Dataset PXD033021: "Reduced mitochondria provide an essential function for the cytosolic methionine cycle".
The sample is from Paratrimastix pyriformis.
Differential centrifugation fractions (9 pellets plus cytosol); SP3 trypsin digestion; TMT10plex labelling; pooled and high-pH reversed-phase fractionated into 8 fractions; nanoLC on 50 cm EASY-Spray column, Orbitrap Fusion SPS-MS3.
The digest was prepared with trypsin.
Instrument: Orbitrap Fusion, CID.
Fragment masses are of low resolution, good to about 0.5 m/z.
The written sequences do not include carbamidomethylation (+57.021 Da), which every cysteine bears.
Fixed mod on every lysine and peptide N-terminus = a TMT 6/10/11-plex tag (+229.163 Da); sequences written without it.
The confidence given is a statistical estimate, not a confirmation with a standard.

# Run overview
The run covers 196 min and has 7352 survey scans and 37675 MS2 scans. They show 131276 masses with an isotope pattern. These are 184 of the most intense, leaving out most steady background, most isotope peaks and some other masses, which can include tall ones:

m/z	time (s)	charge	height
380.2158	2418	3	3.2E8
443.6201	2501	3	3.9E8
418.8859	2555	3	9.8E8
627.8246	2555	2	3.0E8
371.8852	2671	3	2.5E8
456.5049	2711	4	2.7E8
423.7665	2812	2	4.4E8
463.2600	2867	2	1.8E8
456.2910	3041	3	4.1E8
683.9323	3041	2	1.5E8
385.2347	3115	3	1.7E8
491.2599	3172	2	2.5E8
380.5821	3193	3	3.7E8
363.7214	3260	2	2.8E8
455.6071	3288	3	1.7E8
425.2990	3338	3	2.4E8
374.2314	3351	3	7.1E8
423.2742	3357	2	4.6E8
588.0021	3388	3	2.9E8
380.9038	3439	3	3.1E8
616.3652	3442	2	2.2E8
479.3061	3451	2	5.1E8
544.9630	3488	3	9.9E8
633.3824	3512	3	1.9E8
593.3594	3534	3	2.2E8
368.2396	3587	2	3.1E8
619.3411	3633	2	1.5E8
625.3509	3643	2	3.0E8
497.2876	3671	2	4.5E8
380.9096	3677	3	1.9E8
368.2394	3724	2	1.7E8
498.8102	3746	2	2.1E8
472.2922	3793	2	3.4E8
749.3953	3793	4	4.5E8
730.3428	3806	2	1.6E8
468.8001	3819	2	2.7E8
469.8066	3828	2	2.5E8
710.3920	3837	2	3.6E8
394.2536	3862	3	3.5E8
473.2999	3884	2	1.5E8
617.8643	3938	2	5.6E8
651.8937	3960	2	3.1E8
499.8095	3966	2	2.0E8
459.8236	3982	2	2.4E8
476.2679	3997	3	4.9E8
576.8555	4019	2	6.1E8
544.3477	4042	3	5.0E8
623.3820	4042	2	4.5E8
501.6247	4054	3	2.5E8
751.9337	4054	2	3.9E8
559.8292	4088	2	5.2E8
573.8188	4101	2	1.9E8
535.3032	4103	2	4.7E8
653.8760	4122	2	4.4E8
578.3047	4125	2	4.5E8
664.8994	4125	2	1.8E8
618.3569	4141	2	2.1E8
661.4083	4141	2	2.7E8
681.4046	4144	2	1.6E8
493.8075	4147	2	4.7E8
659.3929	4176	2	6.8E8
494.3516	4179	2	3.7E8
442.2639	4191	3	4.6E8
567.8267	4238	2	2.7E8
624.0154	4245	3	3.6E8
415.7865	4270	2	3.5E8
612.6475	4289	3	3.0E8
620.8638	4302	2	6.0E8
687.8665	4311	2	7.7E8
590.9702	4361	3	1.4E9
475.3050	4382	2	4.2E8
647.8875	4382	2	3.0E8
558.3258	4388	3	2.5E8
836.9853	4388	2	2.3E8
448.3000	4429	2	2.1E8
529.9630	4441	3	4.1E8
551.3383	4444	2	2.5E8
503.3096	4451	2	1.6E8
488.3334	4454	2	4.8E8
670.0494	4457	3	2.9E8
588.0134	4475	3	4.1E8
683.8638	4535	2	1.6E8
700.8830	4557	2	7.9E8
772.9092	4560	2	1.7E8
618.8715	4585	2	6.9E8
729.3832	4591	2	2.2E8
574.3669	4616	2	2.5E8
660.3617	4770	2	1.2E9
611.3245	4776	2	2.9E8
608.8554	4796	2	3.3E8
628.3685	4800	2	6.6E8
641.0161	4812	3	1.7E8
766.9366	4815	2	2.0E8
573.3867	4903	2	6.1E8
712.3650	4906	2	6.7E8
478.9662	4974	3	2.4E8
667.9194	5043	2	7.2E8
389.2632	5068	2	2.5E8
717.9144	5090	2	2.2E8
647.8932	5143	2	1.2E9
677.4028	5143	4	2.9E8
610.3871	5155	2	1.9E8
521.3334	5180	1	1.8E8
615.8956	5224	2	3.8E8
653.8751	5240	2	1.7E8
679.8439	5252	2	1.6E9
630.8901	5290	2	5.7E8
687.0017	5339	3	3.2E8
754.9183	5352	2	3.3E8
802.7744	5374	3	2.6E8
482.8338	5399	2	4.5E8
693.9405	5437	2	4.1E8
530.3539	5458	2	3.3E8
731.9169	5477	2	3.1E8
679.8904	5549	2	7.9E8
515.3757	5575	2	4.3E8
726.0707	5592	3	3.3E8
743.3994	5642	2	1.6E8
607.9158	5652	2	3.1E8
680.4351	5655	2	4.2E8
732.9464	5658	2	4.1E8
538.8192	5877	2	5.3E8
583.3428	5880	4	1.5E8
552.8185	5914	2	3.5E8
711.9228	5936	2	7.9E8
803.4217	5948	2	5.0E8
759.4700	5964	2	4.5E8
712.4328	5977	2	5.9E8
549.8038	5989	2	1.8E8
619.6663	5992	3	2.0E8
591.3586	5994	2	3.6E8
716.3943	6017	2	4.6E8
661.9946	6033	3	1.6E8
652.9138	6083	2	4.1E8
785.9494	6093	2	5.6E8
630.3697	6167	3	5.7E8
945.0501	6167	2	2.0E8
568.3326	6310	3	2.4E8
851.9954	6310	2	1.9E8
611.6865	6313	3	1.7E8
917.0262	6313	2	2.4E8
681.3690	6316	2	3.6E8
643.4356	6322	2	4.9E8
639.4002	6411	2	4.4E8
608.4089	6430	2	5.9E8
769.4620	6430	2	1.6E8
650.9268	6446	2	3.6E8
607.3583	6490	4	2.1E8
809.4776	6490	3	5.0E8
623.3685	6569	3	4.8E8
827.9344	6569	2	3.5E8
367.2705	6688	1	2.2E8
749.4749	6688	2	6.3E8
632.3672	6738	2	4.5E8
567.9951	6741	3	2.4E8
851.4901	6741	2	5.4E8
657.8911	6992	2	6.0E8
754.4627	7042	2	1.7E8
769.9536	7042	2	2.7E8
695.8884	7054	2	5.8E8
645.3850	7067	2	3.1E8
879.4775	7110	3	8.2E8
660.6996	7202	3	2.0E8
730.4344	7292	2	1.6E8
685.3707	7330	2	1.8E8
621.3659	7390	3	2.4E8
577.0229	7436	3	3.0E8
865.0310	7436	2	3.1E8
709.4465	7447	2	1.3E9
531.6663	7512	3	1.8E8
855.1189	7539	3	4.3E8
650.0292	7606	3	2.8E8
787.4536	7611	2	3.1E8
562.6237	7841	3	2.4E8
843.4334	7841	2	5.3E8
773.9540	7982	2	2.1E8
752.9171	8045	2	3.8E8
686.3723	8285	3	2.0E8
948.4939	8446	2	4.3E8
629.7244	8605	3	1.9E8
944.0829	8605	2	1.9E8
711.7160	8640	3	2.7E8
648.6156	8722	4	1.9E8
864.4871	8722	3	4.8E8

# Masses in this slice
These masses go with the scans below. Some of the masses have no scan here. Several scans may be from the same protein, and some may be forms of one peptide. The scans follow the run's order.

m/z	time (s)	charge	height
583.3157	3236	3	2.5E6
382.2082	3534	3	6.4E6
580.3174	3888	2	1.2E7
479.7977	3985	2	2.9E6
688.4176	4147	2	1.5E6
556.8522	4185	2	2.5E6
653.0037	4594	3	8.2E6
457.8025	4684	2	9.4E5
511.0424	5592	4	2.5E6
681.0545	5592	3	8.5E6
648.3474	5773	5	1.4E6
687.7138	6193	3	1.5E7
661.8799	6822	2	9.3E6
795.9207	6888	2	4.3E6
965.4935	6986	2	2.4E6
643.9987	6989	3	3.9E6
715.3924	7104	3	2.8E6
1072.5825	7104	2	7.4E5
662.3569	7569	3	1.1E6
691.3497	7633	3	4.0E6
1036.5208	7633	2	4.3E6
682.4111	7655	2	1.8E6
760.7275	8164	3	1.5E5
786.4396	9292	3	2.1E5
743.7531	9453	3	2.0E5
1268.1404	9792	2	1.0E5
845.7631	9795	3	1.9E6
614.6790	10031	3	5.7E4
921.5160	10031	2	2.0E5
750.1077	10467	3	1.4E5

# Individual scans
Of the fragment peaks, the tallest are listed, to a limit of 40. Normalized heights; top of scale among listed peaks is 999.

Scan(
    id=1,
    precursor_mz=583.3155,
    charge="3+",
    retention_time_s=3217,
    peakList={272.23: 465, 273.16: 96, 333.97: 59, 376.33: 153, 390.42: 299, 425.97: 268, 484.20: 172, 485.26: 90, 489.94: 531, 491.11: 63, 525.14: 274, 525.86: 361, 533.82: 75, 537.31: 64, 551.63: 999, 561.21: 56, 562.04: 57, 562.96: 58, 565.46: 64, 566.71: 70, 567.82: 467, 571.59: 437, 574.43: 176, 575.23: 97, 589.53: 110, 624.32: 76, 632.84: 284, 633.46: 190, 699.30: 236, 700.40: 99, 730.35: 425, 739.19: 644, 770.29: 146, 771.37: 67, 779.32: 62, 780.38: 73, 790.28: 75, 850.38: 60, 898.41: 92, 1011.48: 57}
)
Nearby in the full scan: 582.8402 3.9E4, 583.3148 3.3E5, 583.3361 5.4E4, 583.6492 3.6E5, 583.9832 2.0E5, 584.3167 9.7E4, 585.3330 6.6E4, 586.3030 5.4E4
Matched peaks: 272.23 is y2+; 390.42 is b5++; 425.97 is b6++; 484.20 is y4+; 489.94 is b7++; 525.14 is b8++; 537.31 is b3+; 589.53 is b9++; 632.84 is b10++; 699.30 is y6+; 700.40 is y6+ isotope; 730.35 is b12-H2O++ or b12-NH3++; 739.19 is b12++; 770.29 is y7+; 771.37 is y7+ isotope; 779.32 is b5+; 850.38 is b6+; 898.41 is y8+
What it could be: {"HAVELAQAQSPDPR": 0.99}
Source protein: Nucleolar 27S pre-rRNA processing Urb2/Npa2 C-terminal domain-containing protein (PAPYR_2978, A0ABQ8USQ2)

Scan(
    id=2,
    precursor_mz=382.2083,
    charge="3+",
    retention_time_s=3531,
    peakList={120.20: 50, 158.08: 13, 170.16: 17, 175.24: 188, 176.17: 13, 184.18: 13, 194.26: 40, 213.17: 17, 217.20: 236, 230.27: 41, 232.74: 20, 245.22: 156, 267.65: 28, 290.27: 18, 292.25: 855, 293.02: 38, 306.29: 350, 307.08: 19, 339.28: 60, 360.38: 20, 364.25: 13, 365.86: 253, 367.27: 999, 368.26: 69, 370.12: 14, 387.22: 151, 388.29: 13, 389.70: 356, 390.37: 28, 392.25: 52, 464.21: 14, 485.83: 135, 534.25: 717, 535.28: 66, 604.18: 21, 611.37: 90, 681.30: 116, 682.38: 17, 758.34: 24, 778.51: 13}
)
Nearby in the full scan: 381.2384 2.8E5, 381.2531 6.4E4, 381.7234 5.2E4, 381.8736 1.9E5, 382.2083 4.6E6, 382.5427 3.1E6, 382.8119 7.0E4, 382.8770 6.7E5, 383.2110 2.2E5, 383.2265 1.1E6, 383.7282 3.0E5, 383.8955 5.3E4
Matched peaks: 120.20 is imm F; 175.24 is y1+; 194.26 is y3++; 232.74 is b2++; 267.65 is y4++; 306.29 is b3++; 339.28 is a1+; 367.27 is b1+; 368.26 is b1+ isotope; 387.22 is y3+; 388.29 is y3+ isotope; 389.70 is y6++; 485.83 is b6++; 534.25 is y4+; 535.28 is y4+ isotope; 611.37 is b3+; 681.30 is y5+; 682.38 is y5+ isotope; 758.34 is b4+
What it could be: {"HPFFPDR": 0.99}
Source protein: valine--tRNA ligase (PAPYR_5117, A0ABQ8UM49)

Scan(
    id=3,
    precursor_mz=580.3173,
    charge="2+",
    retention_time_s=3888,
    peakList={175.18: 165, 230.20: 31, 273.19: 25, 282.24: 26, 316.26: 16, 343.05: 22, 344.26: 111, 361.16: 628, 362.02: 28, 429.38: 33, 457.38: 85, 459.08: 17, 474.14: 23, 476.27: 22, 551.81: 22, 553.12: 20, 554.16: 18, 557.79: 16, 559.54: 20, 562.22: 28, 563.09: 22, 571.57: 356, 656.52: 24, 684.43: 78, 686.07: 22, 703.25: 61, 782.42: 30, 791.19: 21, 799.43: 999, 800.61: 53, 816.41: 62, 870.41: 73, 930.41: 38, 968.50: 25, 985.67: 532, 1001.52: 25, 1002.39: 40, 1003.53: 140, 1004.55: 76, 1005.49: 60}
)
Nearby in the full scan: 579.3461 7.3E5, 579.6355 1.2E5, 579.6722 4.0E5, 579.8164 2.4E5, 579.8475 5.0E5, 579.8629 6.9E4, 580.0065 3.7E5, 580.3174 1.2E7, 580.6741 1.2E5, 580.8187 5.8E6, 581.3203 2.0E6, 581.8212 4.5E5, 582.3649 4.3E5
Matched peaks: 175.18 is y1+; 273.19 is y2-NH3+; 316.26 is a1+; 344.26 is b1+; 361.16 is y3+; 362.02 is y3+ isotope; 429.38 is a2+; 457.38 is b2+; 476.27 is y4+; 571.57 is precursor-H2O++; 656.52 is a4+; 684.43 is b4+; 703.25 is y6+; 782.42 is b5-NH3+; 799.43 is b5+; 800.61 is b5+ isotope; 816.41 is y7+; 870.41 is b6+; 968.50 is b7-NH3+; 985.67 is b7+
What it could be: {"NINLDADR": 0.99}
Source protein: valine--tRNA ligase (PAPYR_5117, A0ABQ8UM49)

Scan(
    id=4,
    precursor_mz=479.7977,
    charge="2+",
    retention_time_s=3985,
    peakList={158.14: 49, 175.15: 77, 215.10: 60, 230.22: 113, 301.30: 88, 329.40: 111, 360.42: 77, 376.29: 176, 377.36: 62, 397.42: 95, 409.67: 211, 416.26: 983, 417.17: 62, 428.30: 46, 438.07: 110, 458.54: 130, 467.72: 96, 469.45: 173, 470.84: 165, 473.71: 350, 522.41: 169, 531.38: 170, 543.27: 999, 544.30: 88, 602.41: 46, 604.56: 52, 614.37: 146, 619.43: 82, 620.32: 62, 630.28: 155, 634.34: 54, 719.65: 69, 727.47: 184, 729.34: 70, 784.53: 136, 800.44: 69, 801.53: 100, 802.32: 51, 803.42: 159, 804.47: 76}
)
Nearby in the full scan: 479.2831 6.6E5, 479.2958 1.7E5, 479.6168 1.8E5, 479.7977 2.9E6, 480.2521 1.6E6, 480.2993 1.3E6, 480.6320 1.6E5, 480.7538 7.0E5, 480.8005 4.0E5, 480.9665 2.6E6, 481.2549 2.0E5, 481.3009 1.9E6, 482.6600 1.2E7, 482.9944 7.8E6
Matched peaks: 158.14 is y1-NH3+; 175.15 is y1+; 215.10 is y2-NH3+; 301.30 is a1+; 416.26 is y4+; 417.17 is y4+ isotope; 428.30 is b2+; 470.84 is precursor-H2O++; 531.38 is y5+; 543.27 is b3+; 544.30 is b3+ isotope; 614.37 is b4+; 630.28 is y6+; 727.47 is b5+; 784.53 is b6+
What it could be: {"VVDAIGR": 0.95}
Source protein: Nucleolar 27S pre-rRNA processing Urb2/Npa2 C-terminal domain-containing protein (PAPYR_2978, A0ABQ8USQ2)

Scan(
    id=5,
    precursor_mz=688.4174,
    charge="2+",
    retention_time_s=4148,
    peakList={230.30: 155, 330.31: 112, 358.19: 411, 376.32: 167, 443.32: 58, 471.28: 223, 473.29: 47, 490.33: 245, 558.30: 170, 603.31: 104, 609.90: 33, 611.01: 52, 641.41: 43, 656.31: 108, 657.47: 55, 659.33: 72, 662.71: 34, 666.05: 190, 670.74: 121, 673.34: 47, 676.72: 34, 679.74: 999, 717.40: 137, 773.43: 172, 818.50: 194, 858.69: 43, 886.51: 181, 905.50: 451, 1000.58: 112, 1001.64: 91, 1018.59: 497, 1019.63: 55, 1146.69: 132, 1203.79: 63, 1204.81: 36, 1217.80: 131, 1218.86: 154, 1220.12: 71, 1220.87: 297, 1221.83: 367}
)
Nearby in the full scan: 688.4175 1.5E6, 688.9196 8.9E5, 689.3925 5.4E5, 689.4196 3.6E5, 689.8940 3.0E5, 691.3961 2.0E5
Matched peaks: 330.31 is a1+; 358.19 is b1+; 376.32 is y1+; 443.32 is a2+; 471.28 is b2+; 473.29 is y2-NH3+; 490.33 is y2+; 558.30 is b3+; 603.31 is y3+; 641.41 is b4-H2O+; 659.33 is b4+; 679.74 is precursor-H2O++; 717.40 is y4+; 773.43 is b5+; 818.50 is y5+; 886.51 is b6+; 905.50 is y6+; 1000.58 is b7+; 1001.64 is b7+ isotope; 1018.59 is y7+; 1019.63 is y7+ isotope
What it could be: {"QLSTNINK": 0.99}
Source protein: RING3 protein (PAPYR_8062, A0ABQ8UEW8)

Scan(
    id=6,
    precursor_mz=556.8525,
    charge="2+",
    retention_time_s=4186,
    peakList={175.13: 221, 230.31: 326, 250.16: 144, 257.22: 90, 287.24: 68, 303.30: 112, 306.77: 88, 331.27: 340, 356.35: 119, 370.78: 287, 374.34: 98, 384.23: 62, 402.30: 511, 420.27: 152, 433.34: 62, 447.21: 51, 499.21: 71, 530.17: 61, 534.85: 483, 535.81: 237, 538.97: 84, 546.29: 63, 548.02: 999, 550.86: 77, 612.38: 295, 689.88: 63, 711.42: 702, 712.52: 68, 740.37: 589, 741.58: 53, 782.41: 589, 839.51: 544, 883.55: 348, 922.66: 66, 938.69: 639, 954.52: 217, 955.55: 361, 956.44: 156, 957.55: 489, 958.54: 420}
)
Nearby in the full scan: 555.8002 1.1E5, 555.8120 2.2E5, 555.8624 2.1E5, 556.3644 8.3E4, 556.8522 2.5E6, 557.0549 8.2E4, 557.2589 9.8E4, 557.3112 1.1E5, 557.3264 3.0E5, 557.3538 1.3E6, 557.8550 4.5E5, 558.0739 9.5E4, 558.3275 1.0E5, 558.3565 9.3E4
Matched peaks: 175.13 is y1+; 257.22 is y2-NH3+; 303.30 is a1+; 331.27 is b1+; 356.35 is y6++; 374.34 is a2+; 384.23 is b2-H2O+; 402.30 is b2+; 499.21 is b3+; 548.02 is precursor-H2O++; 612.38 is b4+; 711.42 is y6+; 740.37 is b5+; 782.41 is y7+; 839.51 is b6+; 938.69 is b7+
What it could be: {"TAPLQVVR": 0.99}
Source protein: Nucleolar 27S pre-rRNA processing Urb2/Npa2 C-terminal domain-containing protein (PAPYR_2978, A0ABQ8USQ2)

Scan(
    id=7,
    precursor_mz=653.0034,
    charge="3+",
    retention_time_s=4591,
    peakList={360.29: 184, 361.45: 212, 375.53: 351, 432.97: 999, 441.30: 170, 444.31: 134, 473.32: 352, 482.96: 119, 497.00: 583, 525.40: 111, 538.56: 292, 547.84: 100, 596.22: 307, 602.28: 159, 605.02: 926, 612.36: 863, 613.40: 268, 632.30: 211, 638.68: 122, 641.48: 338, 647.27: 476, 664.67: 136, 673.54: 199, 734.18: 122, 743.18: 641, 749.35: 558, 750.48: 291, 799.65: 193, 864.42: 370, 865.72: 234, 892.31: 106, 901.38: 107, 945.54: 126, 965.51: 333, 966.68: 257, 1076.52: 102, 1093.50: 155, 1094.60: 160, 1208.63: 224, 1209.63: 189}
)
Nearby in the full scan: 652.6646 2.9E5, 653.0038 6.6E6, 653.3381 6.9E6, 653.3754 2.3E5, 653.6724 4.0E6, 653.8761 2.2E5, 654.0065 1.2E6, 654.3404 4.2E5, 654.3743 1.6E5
Matched peaks: 360.29 is y3+; 375.53 is b5++ or y6++; 432.97 is y7++ or b6++; 444.31 is b2+; 473.32 is y4+; 497.00 is b7++; 602.28 is y5+; 605.02 is y10++ or b9++; 612.36 is b4+; 613.40 is b4+ isotope; 647.27 is precursor-H2O+++; 673.54 is y11++; 743.18 is b11++; 749.35 is y6+; 750.48 is y6+ isotope; 799.65 is b12++; 864.42 is y7+; 892.31 is b14++; 965.51 is y8+; 966.68 is y8+ isotope; 1076.52 is y9-NH3+ or b8-NH3+; 1093.50 is y9+ or b8+; 1208.63 is b9+ or y10+
What it could be: {"ITPAHDQTDFEIGQR": 0.99}
Source protein: valine--tRNA ligase (PAPYR_5117, A0ABQ8UM49)

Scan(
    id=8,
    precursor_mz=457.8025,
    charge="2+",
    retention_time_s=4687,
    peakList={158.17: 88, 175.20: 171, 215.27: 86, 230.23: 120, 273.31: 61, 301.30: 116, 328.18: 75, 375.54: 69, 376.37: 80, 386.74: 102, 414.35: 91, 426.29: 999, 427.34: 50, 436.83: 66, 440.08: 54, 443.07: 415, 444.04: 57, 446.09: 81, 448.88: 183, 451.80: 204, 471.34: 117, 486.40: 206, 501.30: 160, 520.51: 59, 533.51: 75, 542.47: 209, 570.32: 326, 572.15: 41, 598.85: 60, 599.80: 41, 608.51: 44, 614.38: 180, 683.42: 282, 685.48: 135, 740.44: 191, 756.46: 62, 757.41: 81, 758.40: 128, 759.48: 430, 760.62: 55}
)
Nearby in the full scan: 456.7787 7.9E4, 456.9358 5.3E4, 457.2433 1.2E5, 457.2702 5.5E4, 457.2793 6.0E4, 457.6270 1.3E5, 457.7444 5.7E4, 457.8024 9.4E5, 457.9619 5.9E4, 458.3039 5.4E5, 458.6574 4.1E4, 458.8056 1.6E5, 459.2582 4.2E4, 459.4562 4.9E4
Matched peaks: 158.17 is y1-NH3+; 175.20 is y1+; 273.31 is a1+; 301.30 is b1+; 328.18 is y3-NH3+; 414.35 is b2+; 448.88 is precursor-H2O++; 471.34 is b3+; 501.30 is y5+; 570.32 is b4+; 614.38 is y6+; 683.42 is b5+; 740.44 is b6+
What it could be: {"ALGVLGR": 0.99}
Source protein: Exocyst complex component Sec8 (PAPYR_999, A0ABQ8UZY6)

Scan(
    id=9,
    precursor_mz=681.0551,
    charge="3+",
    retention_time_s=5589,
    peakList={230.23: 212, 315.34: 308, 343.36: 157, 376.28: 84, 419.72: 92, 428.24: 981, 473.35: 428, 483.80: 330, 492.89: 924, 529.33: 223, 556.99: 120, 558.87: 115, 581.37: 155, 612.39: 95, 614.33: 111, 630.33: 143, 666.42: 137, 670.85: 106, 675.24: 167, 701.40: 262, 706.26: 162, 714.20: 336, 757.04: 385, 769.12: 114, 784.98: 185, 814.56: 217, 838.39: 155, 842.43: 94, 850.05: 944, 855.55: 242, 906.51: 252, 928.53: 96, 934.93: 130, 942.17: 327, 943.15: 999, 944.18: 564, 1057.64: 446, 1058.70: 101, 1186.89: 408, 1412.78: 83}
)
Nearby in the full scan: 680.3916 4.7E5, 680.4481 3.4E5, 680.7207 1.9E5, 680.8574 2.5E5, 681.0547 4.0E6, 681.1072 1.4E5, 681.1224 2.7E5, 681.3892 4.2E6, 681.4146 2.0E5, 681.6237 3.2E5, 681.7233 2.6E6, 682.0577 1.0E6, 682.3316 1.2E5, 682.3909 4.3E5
Matched peaks: 315.34 is a1+ or y3++; 343.36 is b1+; 376.28 is y1+; 428.24 is y5++; 473.35 is y2+; 483.80 is y6-H2O++; 492.89 is y6++; 529.33 is b2+ or b7++; 612.39 is b3-H2O+ or y3-NH3+; 614.33 is y8++; 630.33 is b3+; 670.85 is y9++; 675.24 is precursor-H2O+++; 701.40 is b4+; 757.04 is y11++; 784.98 is b11++; 814.56 is b5+; 850.05 is y12++; 855.55 is y5+; 928.53 is b6+; 1057.64 is b7+; 1058.70 is b7+ isotope; 1412.78 is b10+
What it could be: {"LWTAINEEPERPK": 0.99}
Source protein: valine--tRNA ligase (PAPYR_5117, A0ABQ8UM49)

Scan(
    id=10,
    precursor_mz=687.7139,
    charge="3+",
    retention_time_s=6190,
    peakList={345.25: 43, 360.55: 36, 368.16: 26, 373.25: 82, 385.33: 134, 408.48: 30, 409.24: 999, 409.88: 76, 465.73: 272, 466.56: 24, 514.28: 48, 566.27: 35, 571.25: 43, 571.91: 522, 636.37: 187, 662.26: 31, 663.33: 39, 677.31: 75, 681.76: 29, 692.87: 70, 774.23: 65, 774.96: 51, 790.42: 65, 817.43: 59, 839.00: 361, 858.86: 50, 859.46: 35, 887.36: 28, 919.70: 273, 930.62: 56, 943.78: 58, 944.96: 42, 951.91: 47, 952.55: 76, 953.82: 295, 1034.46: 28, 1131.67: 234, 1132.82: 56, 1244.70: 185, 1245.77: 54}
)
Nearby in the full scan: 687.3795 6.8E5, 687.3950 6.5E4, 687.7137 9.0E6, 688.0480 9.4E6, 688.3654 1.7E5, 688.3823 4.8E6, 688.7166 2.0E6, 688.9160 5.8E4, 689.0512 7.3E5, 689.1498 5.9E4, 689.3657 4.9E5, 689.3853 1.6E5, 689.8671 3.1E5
Matched peaks: 345.25 is b1+; 385.33 is y3+; 409.24 is b3++; 465.73 is b4++; 566.27 is y9++; 571.91 is b6++; 636.37 is b7++; 677.31 is y5+; 692.87 is b8++; 790.42 is y6+; 817.43 is b3+; 839.00 is b10++; 919.70 is y7+; 930.62 is b4+; 1034.46 is y8+; 1131.67 is y9+; 1132.82 is y9+ isotope; 1244.70 is y10+; 1245.77 is y10+ isotope
What it could be: {"DKDIPDELYEPLR": 0.99}
Source protein: RING3 protein (PAPYR_8062, A0ABQ8UEW8)

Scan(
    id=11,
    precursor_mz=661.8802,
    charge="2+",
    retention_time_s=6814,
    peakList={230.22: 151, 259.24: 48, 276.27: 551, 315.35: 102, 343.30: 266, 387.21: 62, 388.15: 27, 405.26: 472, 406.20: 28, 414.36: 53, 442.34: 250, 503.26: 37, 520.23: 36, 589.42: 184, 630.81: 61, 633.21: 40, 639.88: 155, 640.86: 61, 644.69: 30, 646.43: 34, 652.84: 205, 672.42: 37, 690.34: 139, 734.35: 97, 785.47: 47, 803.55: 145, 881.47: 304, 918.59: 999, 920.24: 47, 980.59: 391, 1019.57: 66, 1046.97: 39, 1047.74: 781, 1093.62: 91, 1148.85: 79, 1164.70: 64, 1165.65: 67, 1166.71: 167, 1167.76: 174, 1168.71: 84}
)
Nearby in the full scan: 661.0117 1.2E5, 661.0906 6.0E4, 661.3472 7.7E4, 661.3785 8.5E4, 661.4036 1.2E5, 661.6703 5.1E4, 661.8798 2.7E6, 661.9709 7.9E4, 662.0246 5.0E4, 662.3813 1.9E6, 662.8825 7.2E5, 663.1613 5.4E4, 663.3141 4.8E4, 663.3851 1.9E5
Matched peaks: 259.24 is y2-NH3+; 276.27 is y2+; 315.35 is a1+; 343.30 is b1+; 387.21 is y3-H2O+; 405.26 is y3+; 406.20 is y3+ isotope; 414.36 is a2+; 442.34 is b2+; 503.26 is y4-NH3+; 520.23 is y4+; 589.42 is b3+; 633.21 is y5+; 652.84 is precursor-H2O++; 672.42 is b4-H2O+; 690.34 is b4+; 734.35 is y6+; 785.47 is b5-H2O+; 803.55 is b5+; 881.47 is y7+; 918.59 is b6+; 980.59 is y8+; 1019.57 is a7+; 1047.74 is b7+; 1148.85 is b8+
What it could be: {"LVFTLDETR": 0.99}
Source protein: valine--tRNA ligase (PAPYR_5117, A0ABQ8UM49)

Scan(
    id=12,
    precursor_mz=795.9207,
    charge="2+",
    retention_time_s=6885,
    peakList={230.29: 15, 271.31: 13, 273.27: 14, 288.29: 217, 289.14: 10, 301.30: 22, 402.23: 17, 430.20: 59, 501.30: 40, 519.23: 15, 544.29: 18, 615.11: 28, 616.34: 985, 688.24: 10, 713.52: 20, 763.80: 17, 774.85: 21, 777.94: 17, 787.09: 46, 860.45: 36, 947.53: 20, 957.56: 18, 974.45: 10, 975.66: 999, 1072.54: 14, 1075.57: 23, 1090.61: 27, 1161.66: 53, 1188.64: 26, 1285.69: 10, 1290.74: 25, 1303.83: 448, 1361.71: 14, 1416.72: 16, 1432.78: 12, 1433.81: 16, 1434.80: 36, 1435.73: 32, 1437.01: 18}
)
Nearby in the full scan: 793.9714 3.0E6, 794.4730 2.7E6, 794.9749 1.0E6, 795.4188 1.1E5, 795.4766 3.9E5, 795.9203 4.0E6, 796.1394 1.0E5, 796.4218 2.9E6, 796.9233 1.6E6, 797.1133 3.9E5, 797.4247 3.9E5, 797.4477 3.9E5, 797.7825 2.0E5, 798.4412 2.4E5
Matched peaks: 273.27 is a1+; 288.29 is y2+; 301.30 is b1+; 430.20 is b2+; 501.30 is b3+; 616.34 is b4+; 787.09 is precursor-H2O++; 860.45 is b6+; 947.53 is b7+; 957.56 is y8-H2O+; 975.66 is y8+; 1075.57 is b8+; 1090.61 is y9+; 1161.66 is y10+; 1188.64 is b9+; 1285.69 is b10-H2O+; 1290.74 is y11+; 1303.83 is b10+
What it could be: {"AEADPFSQLDLR": 0.99}
Source protein: valine--tRNA ligase (PAPYR_5117, A0ABQ8UM49)

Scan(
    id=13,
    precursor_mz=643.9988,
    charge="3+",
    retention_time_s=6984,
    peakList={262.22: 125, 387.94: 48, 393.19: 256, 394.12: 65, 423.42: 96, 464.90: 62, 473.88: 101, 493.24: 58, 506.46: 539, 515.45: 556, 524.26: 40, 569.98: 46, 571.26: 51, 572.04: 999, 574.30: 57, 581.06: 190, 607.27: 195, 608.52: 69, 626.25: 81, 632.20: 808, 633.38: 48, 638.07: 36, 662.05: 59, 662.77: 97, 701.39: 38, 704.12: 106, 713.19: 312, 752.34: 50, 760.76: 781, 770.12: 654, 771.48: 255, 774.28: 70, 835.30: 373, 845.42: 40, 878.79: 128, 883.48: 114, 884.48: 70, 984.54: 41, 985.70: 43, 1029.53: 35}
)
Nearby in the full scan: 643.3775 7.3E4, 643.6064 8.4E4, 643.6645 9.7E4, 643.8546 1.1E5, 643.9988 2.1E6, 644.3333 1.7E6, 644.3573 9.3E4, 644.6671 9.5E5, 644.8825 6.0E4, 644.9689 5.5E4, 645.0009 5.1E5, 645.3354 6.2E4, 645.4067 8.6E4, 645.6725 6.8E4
Matched peaks: 262.22 is y2+; 393.19 is y3+; 394.12 is y3+ isotope; 423.42 is b7++; 464.90 is b8-H2O++; 473.88 is b8++; 506.46 is y4+; 515.45 is b9-H2O++; 524.26 is b9++; 569.98 is y10-H2O++; 572.04 is b10-H2O++; 574.30 is b4+; 581.06 is b10++; 607.27 is y5+; 638.07 is precursor-H2O+++; 662.77 is b11++; 704.12 is b12-H2O++; 713.19 is b12++; 752.34 is y6-H2O+; 760.76 is b13-H2O++; 774.28 is b6+; 835.30 is b14++; 845.42 is b7+; 878.79 is b15++; 883.48 is y7+; 884.48 is y7+ isotope; 984.54 is y8+; 1029.53 is b9-H2O+
What it could be: {"SAEGAEATTLYTLMSR": 0.99}
Source protein: aspartyl aminopeptidase (PAPYR_2883, A0ABQ8UV87)

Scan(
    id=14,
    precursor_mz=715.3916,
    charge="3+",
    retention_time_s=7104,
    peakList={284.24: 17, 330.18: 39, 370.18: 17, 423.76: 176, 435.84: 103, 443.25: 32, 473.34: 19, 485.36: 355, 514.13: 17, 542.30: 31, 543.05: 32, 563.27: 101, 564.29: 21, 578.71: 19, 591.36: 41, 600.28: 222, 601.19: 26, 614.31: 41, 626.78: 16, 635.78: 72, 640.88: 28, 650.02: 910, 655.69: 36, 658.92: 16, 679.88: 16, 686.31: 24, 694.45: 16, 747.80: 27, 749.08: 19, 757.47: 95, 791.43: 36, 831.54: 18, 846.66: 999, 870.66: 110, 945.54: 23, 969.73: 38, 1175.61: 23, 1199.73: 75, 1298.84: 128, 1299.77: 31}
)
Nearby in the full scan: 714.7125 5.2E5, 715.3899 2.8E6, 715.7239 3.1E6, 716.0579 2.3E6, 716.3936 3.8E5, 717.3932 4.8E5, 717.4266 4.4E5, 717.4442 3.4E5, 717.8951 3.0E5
Matched peaks: 423.76 is y7++; 435.84 is b7++; 443.25 is b2+; 485.36 is b8++; 542.30 is b3+; 543.05 is b9++; 563.27 is y4+; 564.29 is y4+ isotope; 591.36 is b10-H2O++; 600.28 is b10++; 640.88 is b11-H2O++; 650.02 is b11++; 686.31 is b5+; 757.47 is b6+; 791.43 is b14++; 846.66 is y7+; 870.66 is b7+; 945.54 is y8+; 969.73 is b8+; 1175.61 is y10+; 1199.73 is b10+; 1298.84 is b11+; 1299.77 is b11+ isotope
What it could be: {"VNVGSALVDDVPVSPQYR": 0.99}
Source protein: ATP-grasp domain-containing protein (PAPYR_3956, A0ABQ8UL09)

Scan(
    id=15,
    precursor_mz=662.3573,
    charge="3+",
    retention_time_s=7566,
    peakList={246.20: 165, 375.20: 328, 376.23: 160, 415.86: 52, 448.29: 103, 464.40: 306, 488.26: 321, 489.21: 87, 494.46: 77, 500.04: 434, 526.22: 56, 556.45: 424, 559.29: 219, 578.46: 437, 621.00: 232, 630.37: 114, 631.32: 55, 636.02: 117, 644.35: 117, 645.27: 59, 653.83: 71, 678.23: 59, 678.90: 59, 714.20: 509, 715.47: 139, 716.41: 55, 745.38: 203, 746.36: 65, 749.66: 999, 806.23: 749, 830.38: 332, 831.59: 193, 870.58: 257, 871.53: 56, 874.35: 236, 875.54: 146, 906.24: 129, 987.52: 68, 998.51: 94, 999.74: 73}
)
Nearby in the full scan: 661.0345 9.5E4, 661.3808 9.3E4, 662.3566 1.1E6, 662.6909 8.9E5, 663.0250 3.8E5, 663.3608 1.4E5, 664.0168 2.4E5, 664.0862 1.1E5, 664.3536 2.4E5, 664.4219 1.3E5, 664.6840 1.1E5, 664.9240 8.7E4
Matched peaks: 246.20 is y2+; 375.20 is y3+; 415.86 is b6++; 448.29 is b2+; 464.40 is b7++; 488.26 is y4+; 489.21 is y4+ isotope; 494.46 is y9++; 500.04 is b8++; 556.45 is b9++; 559.29 is y5+; 578.46 is y11++; 621.00 is b10++; 630.37 is y6+; 631.32 is y6+ isotope; 636.02 is y12++; 644.35 is b4+; 645.27 is b4+ isotope; 678.23 is b11++; 714.20 is b12++; 715.47 is b5+; 716.41 is b5+ isotope; 745.38 is y7+; 746.36 is y7+ isotope; 749.66 is b13++; 806.23 is b14++; 830.38 is b6+; 870.58 is b15++; 874.35 is y8+; 875.54 is y8+ isotope; 906.24 is b16++; 987.52 is y9+; 998.51 is b8+
What it could be: {"AFPVADPALEDAALEAR": 0.99}
Source protein: valine--tRNA ligase (PAPYR_5117, A0ABQ8UM49)

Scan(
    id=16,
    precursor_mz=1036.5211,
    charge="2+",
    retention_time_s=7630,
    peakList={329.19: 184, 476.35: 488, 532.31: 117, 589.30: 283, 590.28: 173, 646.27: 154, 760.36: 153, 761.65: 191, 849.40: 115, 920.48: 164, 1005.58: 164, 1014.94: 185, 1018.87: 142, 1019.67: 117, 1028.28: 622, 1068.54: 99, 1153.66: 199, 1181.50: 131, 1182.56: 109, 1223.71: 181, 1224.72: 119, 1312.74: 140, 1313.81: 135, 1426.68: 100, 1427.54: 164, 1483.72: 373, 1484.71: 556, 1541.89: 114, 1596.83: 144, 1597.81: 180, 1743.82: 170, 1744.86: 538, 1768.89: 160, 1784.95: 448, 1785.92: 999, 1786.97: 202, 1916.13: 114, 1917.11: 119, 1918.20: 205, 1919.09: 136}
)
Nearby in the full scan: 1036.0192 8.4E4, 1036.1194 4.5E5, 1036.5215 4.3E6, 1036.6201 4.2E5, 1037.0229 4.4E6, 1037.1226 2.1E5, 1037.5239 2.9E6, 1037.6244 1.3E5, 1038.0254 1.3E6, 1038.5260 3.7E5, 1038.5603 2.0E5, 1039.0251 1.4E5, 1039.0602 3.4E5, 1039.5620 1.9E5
Matched peaks: 329.19 is b1+; 476.35 is b2+; 532.31 is y4+; 589.30 is b3+; 760.36 is b5+; 849.40 is y7+; 920.48 is y8+; 1005.58 is b7+; 1181.50 is y10+; 1182.56 is y10+ isotope; 1223.71 is b9+; 1224.72 is b9+ isotope; 1312.74 is y11+; 1313.81 is y11+ isotope; 1426.68 is y12+; 1483.72 is y13+; 1596.83 is y14+; 1743.82 is y15+; 1784.95 is b14+
What it could be: {"VFIGNMNFASTEEDIR": 0.99}
Source protein: Rna binding protein (PAPYR_7728, A0ABQ8UCA4)

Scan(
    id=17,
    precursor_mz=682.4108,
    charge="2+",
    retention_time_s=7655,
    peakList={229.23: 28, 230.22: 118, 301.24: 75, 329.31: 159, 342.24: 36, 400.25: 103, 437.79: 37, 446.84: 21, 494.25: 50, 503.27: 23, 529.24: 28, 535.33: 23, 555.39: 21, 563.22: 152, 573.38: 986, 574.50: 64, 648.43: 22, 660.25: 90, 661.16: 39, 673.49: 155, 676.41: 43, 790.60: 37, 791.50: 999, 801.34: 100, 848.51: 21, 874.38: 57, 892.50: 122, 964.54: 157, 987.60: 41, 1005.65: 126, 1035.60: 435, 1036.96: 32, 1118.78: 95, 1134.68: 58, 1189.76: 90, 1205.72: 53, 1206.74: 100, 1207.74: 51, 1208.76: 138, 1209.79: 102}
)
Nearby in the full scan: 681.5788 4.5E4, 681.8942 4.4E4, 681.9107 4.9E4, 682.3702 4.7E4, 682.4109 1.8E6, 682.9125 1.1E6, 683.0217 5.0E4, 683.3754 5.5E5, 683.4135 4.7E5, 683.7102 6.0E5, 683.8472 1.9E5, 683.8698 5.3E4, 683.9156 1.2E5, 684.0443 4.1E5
Matched peaks: 229.23 is y2-NH3+; 301.24 is a1+; 329.31 is b1+; 342.24 is y3-NH3+; 400.25 is b2+; 535.33 is a3+; 555.39 is y5-H2O+; 563.22 is b3+; 573.38 is y5+; 574.50 is y5+ isotope; 648.43 is a4+; 673.49 is precursor-H2O++; 676.41 is b4+; 791.50 is b5+; 801.34 is y7+; 874.38 is b6-H2O+; 892.50 is b6+; 964.54 is y8+; 987.60 is b7-H2O+; 1005.65 is b7+; 1035.60 is y9+; 1118.78 is b8+; 1189.76 is b9+
What it could be: {"VAYLDTLLAR": 0.99}
Source protein: Nucleolar 27S pre-rRNA processing Urb2/Npa2 C-terminal domain-containing protein (PAPYR_2978, A0ABQ8USQ2)

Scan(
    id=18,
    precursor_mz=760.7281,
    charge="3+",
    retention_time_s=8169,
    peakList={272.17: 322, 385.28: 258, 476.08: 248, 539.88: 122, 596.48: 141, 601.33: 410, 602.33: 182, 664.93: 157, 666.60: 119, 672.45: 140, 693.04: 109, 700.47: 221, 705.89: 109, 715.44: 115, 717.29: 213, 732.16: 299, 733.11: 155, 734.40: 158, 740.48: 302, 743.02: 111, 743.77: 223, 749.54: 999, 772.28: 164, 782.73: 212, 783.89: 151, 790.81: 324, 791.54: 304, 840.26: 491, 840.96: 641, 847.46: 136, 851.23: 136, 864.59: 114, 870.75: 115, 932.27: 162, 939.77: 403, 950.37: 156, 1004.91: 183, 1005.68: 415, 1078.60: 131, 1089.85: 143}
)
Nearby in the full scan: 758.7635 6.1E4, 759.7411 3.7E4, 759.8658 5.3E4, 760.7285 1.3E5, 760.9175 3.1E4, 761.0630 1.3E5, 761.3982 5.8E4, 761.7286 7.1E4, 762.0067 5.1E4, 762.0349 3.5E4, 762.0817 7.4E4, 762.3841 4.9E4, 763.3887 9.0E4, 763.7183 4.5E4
Matched peaks: 272.17 is y2+; 385.28 is y3+; 539.88 is b7++; 596.48 is b8++; 601.33 is y5+; 700.47 is y6+; 715.44 is y12++; 717.29 is b10++; 790.81 is b11++; 840.26 is b12++; 847.46 is y7+; 939.77 is b14-H2O++; 950.37 is b6+; 1004.91 is b15++; 1078.60 is b7+
What it could be: {"QCTTMVQLNQFVSELPR": 0.99}
Source protein: Vacuolar protein sorting 45A (PAPYR_2712, A0ABQ8UT32)

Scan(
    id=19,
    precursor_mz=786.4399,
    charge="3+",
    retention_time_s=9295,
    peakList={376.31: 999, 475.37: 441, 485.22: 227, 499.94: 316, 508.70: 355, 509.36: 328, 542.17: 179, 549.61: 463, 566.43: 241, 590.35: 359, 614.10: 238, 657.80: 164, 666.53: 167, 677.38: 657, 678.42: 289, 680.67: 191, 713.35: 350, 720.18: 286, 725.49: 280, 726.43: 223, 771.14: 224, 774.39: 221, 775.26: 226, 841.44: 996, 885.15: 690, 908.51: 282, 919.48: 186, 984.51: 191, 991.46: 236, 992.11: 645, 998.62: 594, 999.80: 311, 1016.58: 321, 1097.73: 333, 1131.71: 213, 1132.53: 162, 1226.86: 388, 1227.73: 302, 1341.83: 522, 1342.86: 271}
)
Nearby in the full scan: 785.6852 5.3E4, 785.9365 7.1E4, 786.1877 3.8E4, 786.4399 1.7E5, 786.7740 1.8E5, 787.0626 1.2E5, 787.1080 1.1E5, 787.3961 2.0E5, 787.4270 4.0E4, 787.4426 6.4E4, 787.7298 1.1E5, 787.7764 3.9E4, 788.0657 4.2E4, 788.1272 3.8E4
Matched peaks: 376.31 is y1+; 475.37 is y2+; 566.43 is b3-H2O+ or y8++; 590.35 is y3+; 614.10 is b8++; 677.38 is y4+; 678.42 is y4+ isotope; 680.67 is y10++; 713.35 is b4+; 720.18 is b10++; 841.44 is b12++; 919.48 is y6+; 991.46 is b15++; 998.62 is b6+; 999.80 is b6+ isotope; 1016.58 is y7+; 1097.73 is b7+; 1131.71 is y8+; 1132.53 is y8+ isotope; 1226.86 is b8+; 1227.73 is b8+ isotope; 1341.83 is b9+; 1342.86 is b9+ isotope
What it could be: {"QLLEWVVEDPELSDVK": 0.99}
Source protein: Replication factor C subunit 4 (PAPYR_287, A0ABQ8UX50)

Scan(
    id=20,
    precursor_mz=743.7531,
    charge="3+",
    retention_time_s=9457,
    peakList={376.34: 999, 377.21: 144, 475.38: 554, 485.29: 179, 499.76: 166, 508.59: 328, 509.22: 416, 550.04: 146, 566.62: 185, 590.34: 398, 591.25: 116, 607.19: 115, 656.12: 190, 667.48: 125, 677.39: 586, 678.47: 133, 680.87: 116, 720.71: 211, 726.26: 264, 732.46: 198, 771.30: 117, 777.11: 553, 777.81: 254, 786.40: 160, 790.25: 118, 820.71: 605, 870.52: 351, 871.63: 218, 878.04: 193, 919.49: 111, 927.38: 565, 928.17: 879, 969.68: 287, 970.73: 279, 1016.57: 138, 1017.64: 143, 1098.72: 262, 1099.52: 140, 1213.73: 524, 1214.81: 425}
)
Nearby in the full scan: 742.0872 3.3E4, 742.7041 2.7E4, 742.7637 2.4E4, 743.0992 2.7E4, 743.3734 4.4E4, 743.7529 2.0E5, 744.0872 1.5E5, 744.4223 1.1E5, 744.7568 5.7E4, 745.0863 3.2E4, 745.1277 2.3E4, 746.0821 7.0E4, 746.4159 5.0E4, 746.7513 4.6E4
Against scan 19, the neutral mass is about 128.06 Da lighter. Shared peaks include that scan's y1+, y2+, y3+, y4+, y6+ and y7+. Shifted by that mass, divided by the ion's charge: scan 19's b6+ to 870.52 (b5+ here), b7+ to 969.68 (b6+ here), b8+ to 1098.72 (b7+ here), b8++ to 550.04 (b7++ here), b9+ to 1213.73 (b8+ here).
Matched peaks: 376.34 is y1+; 377.21 is y1+ isotope; 475.38 is y2+; 509.22 is y7++; 550.04 is b7++; 566.62 is y8++; 590.34 is y3+; 591.25 is y3+ isotope; 656.12 is b9++; 677.39 is y4+; 678.47 is y4+ isotope; 720.71 is b10++; 777.11 is b11++; 820.71 is b12++; 870.52 is b5+; 871.63 is b5+ isotope; 878.04 is b13++; 919.49 is y6+; 927.38 is b14++; 969.68 is b6+; 1016.57 is y7+; 1098.72 is b7+; 1099.52 is b7+ isotope; 1213.73 is b8+; 1214.81 is b8+ isotope
What it could be: {"LLEWVVEDPELSDVK": 0.99}
Source protein: Replication factor C subunit 4 (PAPYR_287, A0ABQ8UX50)

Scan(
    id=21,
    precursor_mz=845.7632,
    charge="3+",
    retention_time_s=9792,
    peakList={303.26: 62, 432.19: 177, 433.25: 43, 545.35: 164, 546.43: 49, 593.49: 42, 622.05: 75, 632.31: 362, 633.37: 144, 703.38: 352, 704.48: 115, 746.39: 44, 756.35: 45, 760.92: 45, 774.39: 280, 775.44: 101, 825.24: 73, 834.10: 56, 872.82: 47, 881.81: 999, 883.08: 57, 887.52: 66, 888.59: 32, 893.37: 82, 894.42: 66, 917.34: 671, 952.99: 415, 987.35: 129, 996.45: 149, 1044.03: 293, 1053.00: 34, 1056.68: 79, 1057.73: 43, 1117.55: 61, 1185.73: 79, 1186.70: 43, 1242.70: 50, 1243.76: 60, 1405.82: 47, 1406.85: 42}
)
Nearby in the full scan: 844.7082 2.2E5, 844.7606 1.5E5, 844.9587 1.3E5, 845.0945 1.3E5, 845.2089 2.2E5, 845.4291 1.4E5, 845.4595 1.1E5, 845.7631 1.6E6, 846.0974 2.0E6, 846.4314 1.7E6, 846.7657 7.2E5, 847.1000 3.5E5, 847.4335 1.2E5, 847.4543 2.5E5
Matched peaks: 303.26 is y2+; 432.19 is y3+; 433.25 is y3+ isotope; 545.35 is y4+; 546.43 is y4+ isotope; 632.31 is y5+; 633.37 is y5+ isotope; 703.38 is y6+; 704.48 is y6+ isotope; 746.39 is b4+; 756.35 is y7-H2O+; 760.92 is b10++; 774.39 is y7+; 775.44 is y7+ isotope; 881.81 is b12++; 887.52 is y8+; 888.59 is y8+ isotope; 893.37 is b5+; 917.34 is b13++; 987.35 is b15-H2O++ or b15-NH3++; 996.45 is b15++; 1044.03 is b16-H2O++ or b16-NH3++; 1053.00 is b16++; 1056.68 is b6+; 1057.73 is b6+ isotope; 1117.55 is b17++; 1185.73 is b7+; 1186.70 is b7+ isotope; 1242.70 is b8+; 1405.82 is b9+; 1406.85 is b9+ isotope
What it could be: {"LFQQFYEGYDQLAASIEQR": 0.99}
Source protein: aspartyl aminopeptidase (PAPYR_2883, A0ABQ8UV87)

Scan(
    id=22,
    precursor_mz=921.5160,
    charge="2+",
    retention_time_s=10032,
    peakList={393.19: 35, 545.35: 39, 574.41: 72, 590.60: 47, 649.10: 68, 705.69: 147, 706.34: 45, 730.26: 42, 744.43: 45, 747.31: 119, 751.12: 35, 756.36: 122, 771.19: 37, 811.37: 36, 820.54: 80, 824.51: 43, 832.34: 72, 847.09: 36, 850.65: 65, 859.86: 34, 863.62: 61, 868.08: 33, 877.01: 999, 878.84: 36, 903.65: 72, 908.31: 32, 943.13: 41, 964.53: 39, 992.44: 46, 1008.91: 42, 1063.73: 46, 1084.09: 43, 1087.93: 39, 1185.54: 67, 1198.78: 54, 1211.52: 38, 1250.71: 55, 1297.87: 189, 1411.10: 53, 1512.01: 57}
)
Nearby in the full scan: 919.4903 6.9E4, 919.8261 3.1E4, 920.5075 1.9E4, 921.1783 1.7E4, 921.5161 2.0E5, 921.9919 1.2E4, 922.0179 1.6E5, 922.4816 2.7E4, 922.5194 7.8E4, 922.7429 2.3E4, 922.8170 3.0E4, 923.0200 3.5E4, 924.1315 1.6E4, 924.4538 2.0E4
Matched peaks: 545.35 is y5+; 850.65 is b6+; 964.53 is b7+; 1198.78 is b9+; 1297.87 is b10+; 1512.01 is b12+
What it could be: {"YSTGLVNSFVLTQLA": 0.99}
Source protein: aspartyl aminopeptidase (PAPYR_2883, A0ABQ8UV87)

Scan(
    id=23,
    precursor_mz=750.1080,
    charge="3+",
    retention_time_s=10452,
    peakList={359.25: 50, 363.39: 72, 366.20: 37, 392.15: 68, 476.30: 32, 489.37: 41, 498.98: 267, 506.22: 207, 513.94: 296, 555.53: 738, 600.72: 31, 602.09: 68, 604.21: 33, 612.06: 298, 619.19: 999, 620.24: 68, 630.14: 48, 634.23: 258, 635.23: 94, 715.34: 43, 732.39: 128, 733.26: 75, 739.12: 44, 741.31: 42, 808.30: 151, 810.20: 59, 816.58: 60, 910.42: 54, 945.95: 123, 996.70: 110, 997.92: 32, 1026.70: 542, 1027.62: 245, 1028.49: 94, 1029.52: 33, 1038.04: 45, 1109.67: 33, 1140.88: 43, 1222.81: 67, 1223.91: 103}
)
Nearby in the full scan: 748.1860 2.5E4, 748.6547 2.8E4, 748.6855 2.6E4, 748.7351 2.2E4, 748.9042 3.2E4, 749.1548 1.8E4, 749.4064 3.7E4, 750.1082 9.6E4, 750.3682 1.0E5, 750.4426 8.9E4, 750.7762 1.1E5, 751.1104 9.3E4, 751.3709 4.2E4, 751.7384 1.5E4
Matched peaks: 359.25 is y3+; 498.98 is b7++; 513.94 is y9++; 555.53 is b8++; 612.06 is b9++; 808.30 is y15++; 810.20 is b12++; 816.58 is y7+; 945.95 is b15++ or y17++; 996.70 is b7+; 1026.70 is y9+; 1027.62 is y9+ isotope; 1109.67 is b8+; 1222.81 is b9+
What it could be: {"QYLPPPALLPLWEAALAR": 0.90}
Source protein: Nucleolar 27S pre-rRNA processing Urb2/Npa2 C-terminal domain-containing protein (PAPYR_2978, A0ABQ8USQ2)

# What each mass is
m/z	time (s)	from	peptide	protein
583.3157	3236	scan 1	HAVELAQAQSPDPR	Nucleolar 27S pre-rRNA processing Urb2/Npa2 C-terminal domain-containing protein (A0ABQ8USQ2)
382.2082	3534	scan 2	HPFFPDR	valine--tRNA ligase (A0ABQ8UM49)
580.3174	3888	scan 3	NINLDADR	valine--tRNA ligase (A0ABQ8UM49)
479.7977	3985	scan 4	VVDAIGR	Nucleolar 27S pre-rRNA processing Urb2/Npa2 C-terminal domain-containing protein (A0ABQ8USQ2)
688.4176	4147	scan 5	QLSTNINK	RING3 protein (A0ABQ8UEW8)
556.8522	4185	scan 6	TAPLQVVR	Nucleolar 27S pre-rRNA processing Urb2/Npa2 C-terminal domain-containing protein (A0ABQ8USQ2)
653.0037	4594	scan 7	ITPAHDQTDFEIGQR	valine--tRNA ligase (A0ABQ8UM49)
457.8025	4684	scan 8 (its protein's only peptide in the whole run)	ALGVLGR	Exocyst complex component Sec8 (A0ABQ8UZY6) (rests on one peptide)
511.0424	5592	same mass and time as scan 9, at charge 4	LWTAINEEPERPK	valine--tRNA ligase (A0ABQ8UM49)
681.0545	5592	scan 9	LWTAINEEPERPK	valine--tRNA ligase (A0ABQ8UM49)
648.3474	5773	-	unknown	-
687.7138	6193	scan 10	DKDIPDELYEPLR	RING3 protein (A0ABQ8UEW8)
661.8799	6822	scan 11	LVFTLDETR	valine--tRNA ligase (A0ABQ8UM49)
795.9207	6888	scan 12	AEADPFSQLDLR	valine--tRNA ligase (A0ABQ8UM49)
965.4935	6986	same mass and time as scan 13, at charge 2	SAEGAEATTLYTLMSR	aspartyl aminopeptidase (A0ABQ8UV87)
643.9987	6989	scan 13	SAEGAEATTLYTLMSR	aspartyl aminopeptidase (A0ABQ8UV87)
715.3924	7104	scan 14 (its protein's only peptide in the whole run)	VNVGSALVDDVPVSPQYR	ATP-grasp domain-containing protein (A0ABQ8UL09) (rests on one peptide)
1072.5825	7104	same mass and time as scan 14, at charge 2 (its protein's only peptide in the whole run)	VNVGSALVDDVPVSPQYR	ATP-grasp domain-containing protein (A0ABQ8UL09) (rests on one peptide)
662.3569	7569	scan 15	AFPVADPALEDAALEAR	valine--tRNA ligase (A0ABQ8UM49)
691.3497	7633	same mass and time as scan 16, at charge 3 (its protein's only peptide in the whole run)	VFIGNMNFASTEEDIR	Rna binding protein (A0ABQ8UCA4) (rests on one peptide)
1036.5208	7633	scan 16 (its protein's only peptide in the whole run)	VFIGNMNFASTEEDIR	Rna binding protein (A0ABQ8UCA4) (rests on one peptide)
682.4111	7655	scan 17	VAYLDTLLAR	Nucleolar 27S pre-rRNA processing Urb2/Npa2 C-terminal domain-containing protein (A0ABQ8USQ2)
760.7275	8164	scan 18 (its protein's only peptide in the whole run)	QCTTMVQLNQFVSELPR	Vacuolar protein sorting 45A (A0ABQ8UT32) (rests on one peptide)
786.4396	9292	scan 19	QLLEWVVEDPELSDVK	Replication factor C subunit 4 (A0ABQ8UX50)
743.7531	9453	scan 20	LLEWVVEDPELSDVK	Replication factor C subunit 4 (A0ABQ8UX50)
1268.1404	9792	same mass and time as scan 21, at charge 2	LFQQFYEGYDQLAASIEQR	aspartyl aminopeptidase (A0ABQ8UV87)
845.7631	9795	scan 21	LFQQFYEGYDQLAASIEQR	aspartyl aminopeptidase (A0ABQ8UV87)
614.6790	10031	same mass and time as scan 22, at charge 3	YSTGLVNSFVLTQLA	aspartyl aminopeptidase (A0ABQ8UV87)
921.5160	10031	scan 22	YSTGLVNSFVLTQLA	aspartyl aminopeptidase (A0ABQ8UV87)
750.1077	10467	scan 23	QYLPPPALLPLWEAALAR	Nucleolar 27S pre-rRNA processing Urb2/Npa2 C-terminal domain-containing protein (A0ABQ8USQ2)

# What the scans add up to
- Scans 1, 4, 6, 17 and 23: 5 peptides of Nucleolar 27S pre-rRNA processing Urb2/Npa2 C-terminal domain-containing protein (PAPYR_2978, A0ABQ8USQ2). These scans cover residues 257-270, 617-624, 852-861, 1344-1361 and 1771-1777 of its 1858 residues.
- Scans 2, 3, 7, 9, 11, 12 and 15: 7 peptides of valine--tRNA ligase (PAPYR_5117, A0ABQ8UM49). These scans cover residues 164-172, 290-296, 317-331, 696-703, 868-884, 1047-1059 and 1145-1156 of its 1315 residues.
- Scans 5 and 10: 2 peptides of RING3 protein (PAPYR_8062, A0ABQ8UEW8). These scans cover residues 25-37 and 215-222 of its 533 residues.
- Scans 13, 21 and 22: 3 peptides of aspartyl aminopeptidase (PAPYR_2883, A0ABQ8UV87). These scans cover residues 278-293, 349-363 and 425-443 of its 445 residues.
- Scans 19 and 20: 2 peptides of Replication factor C subunit 4 (PAPYR_287, A0ABQ8UX50). These scans cover residues 398-413 of its 487 residues.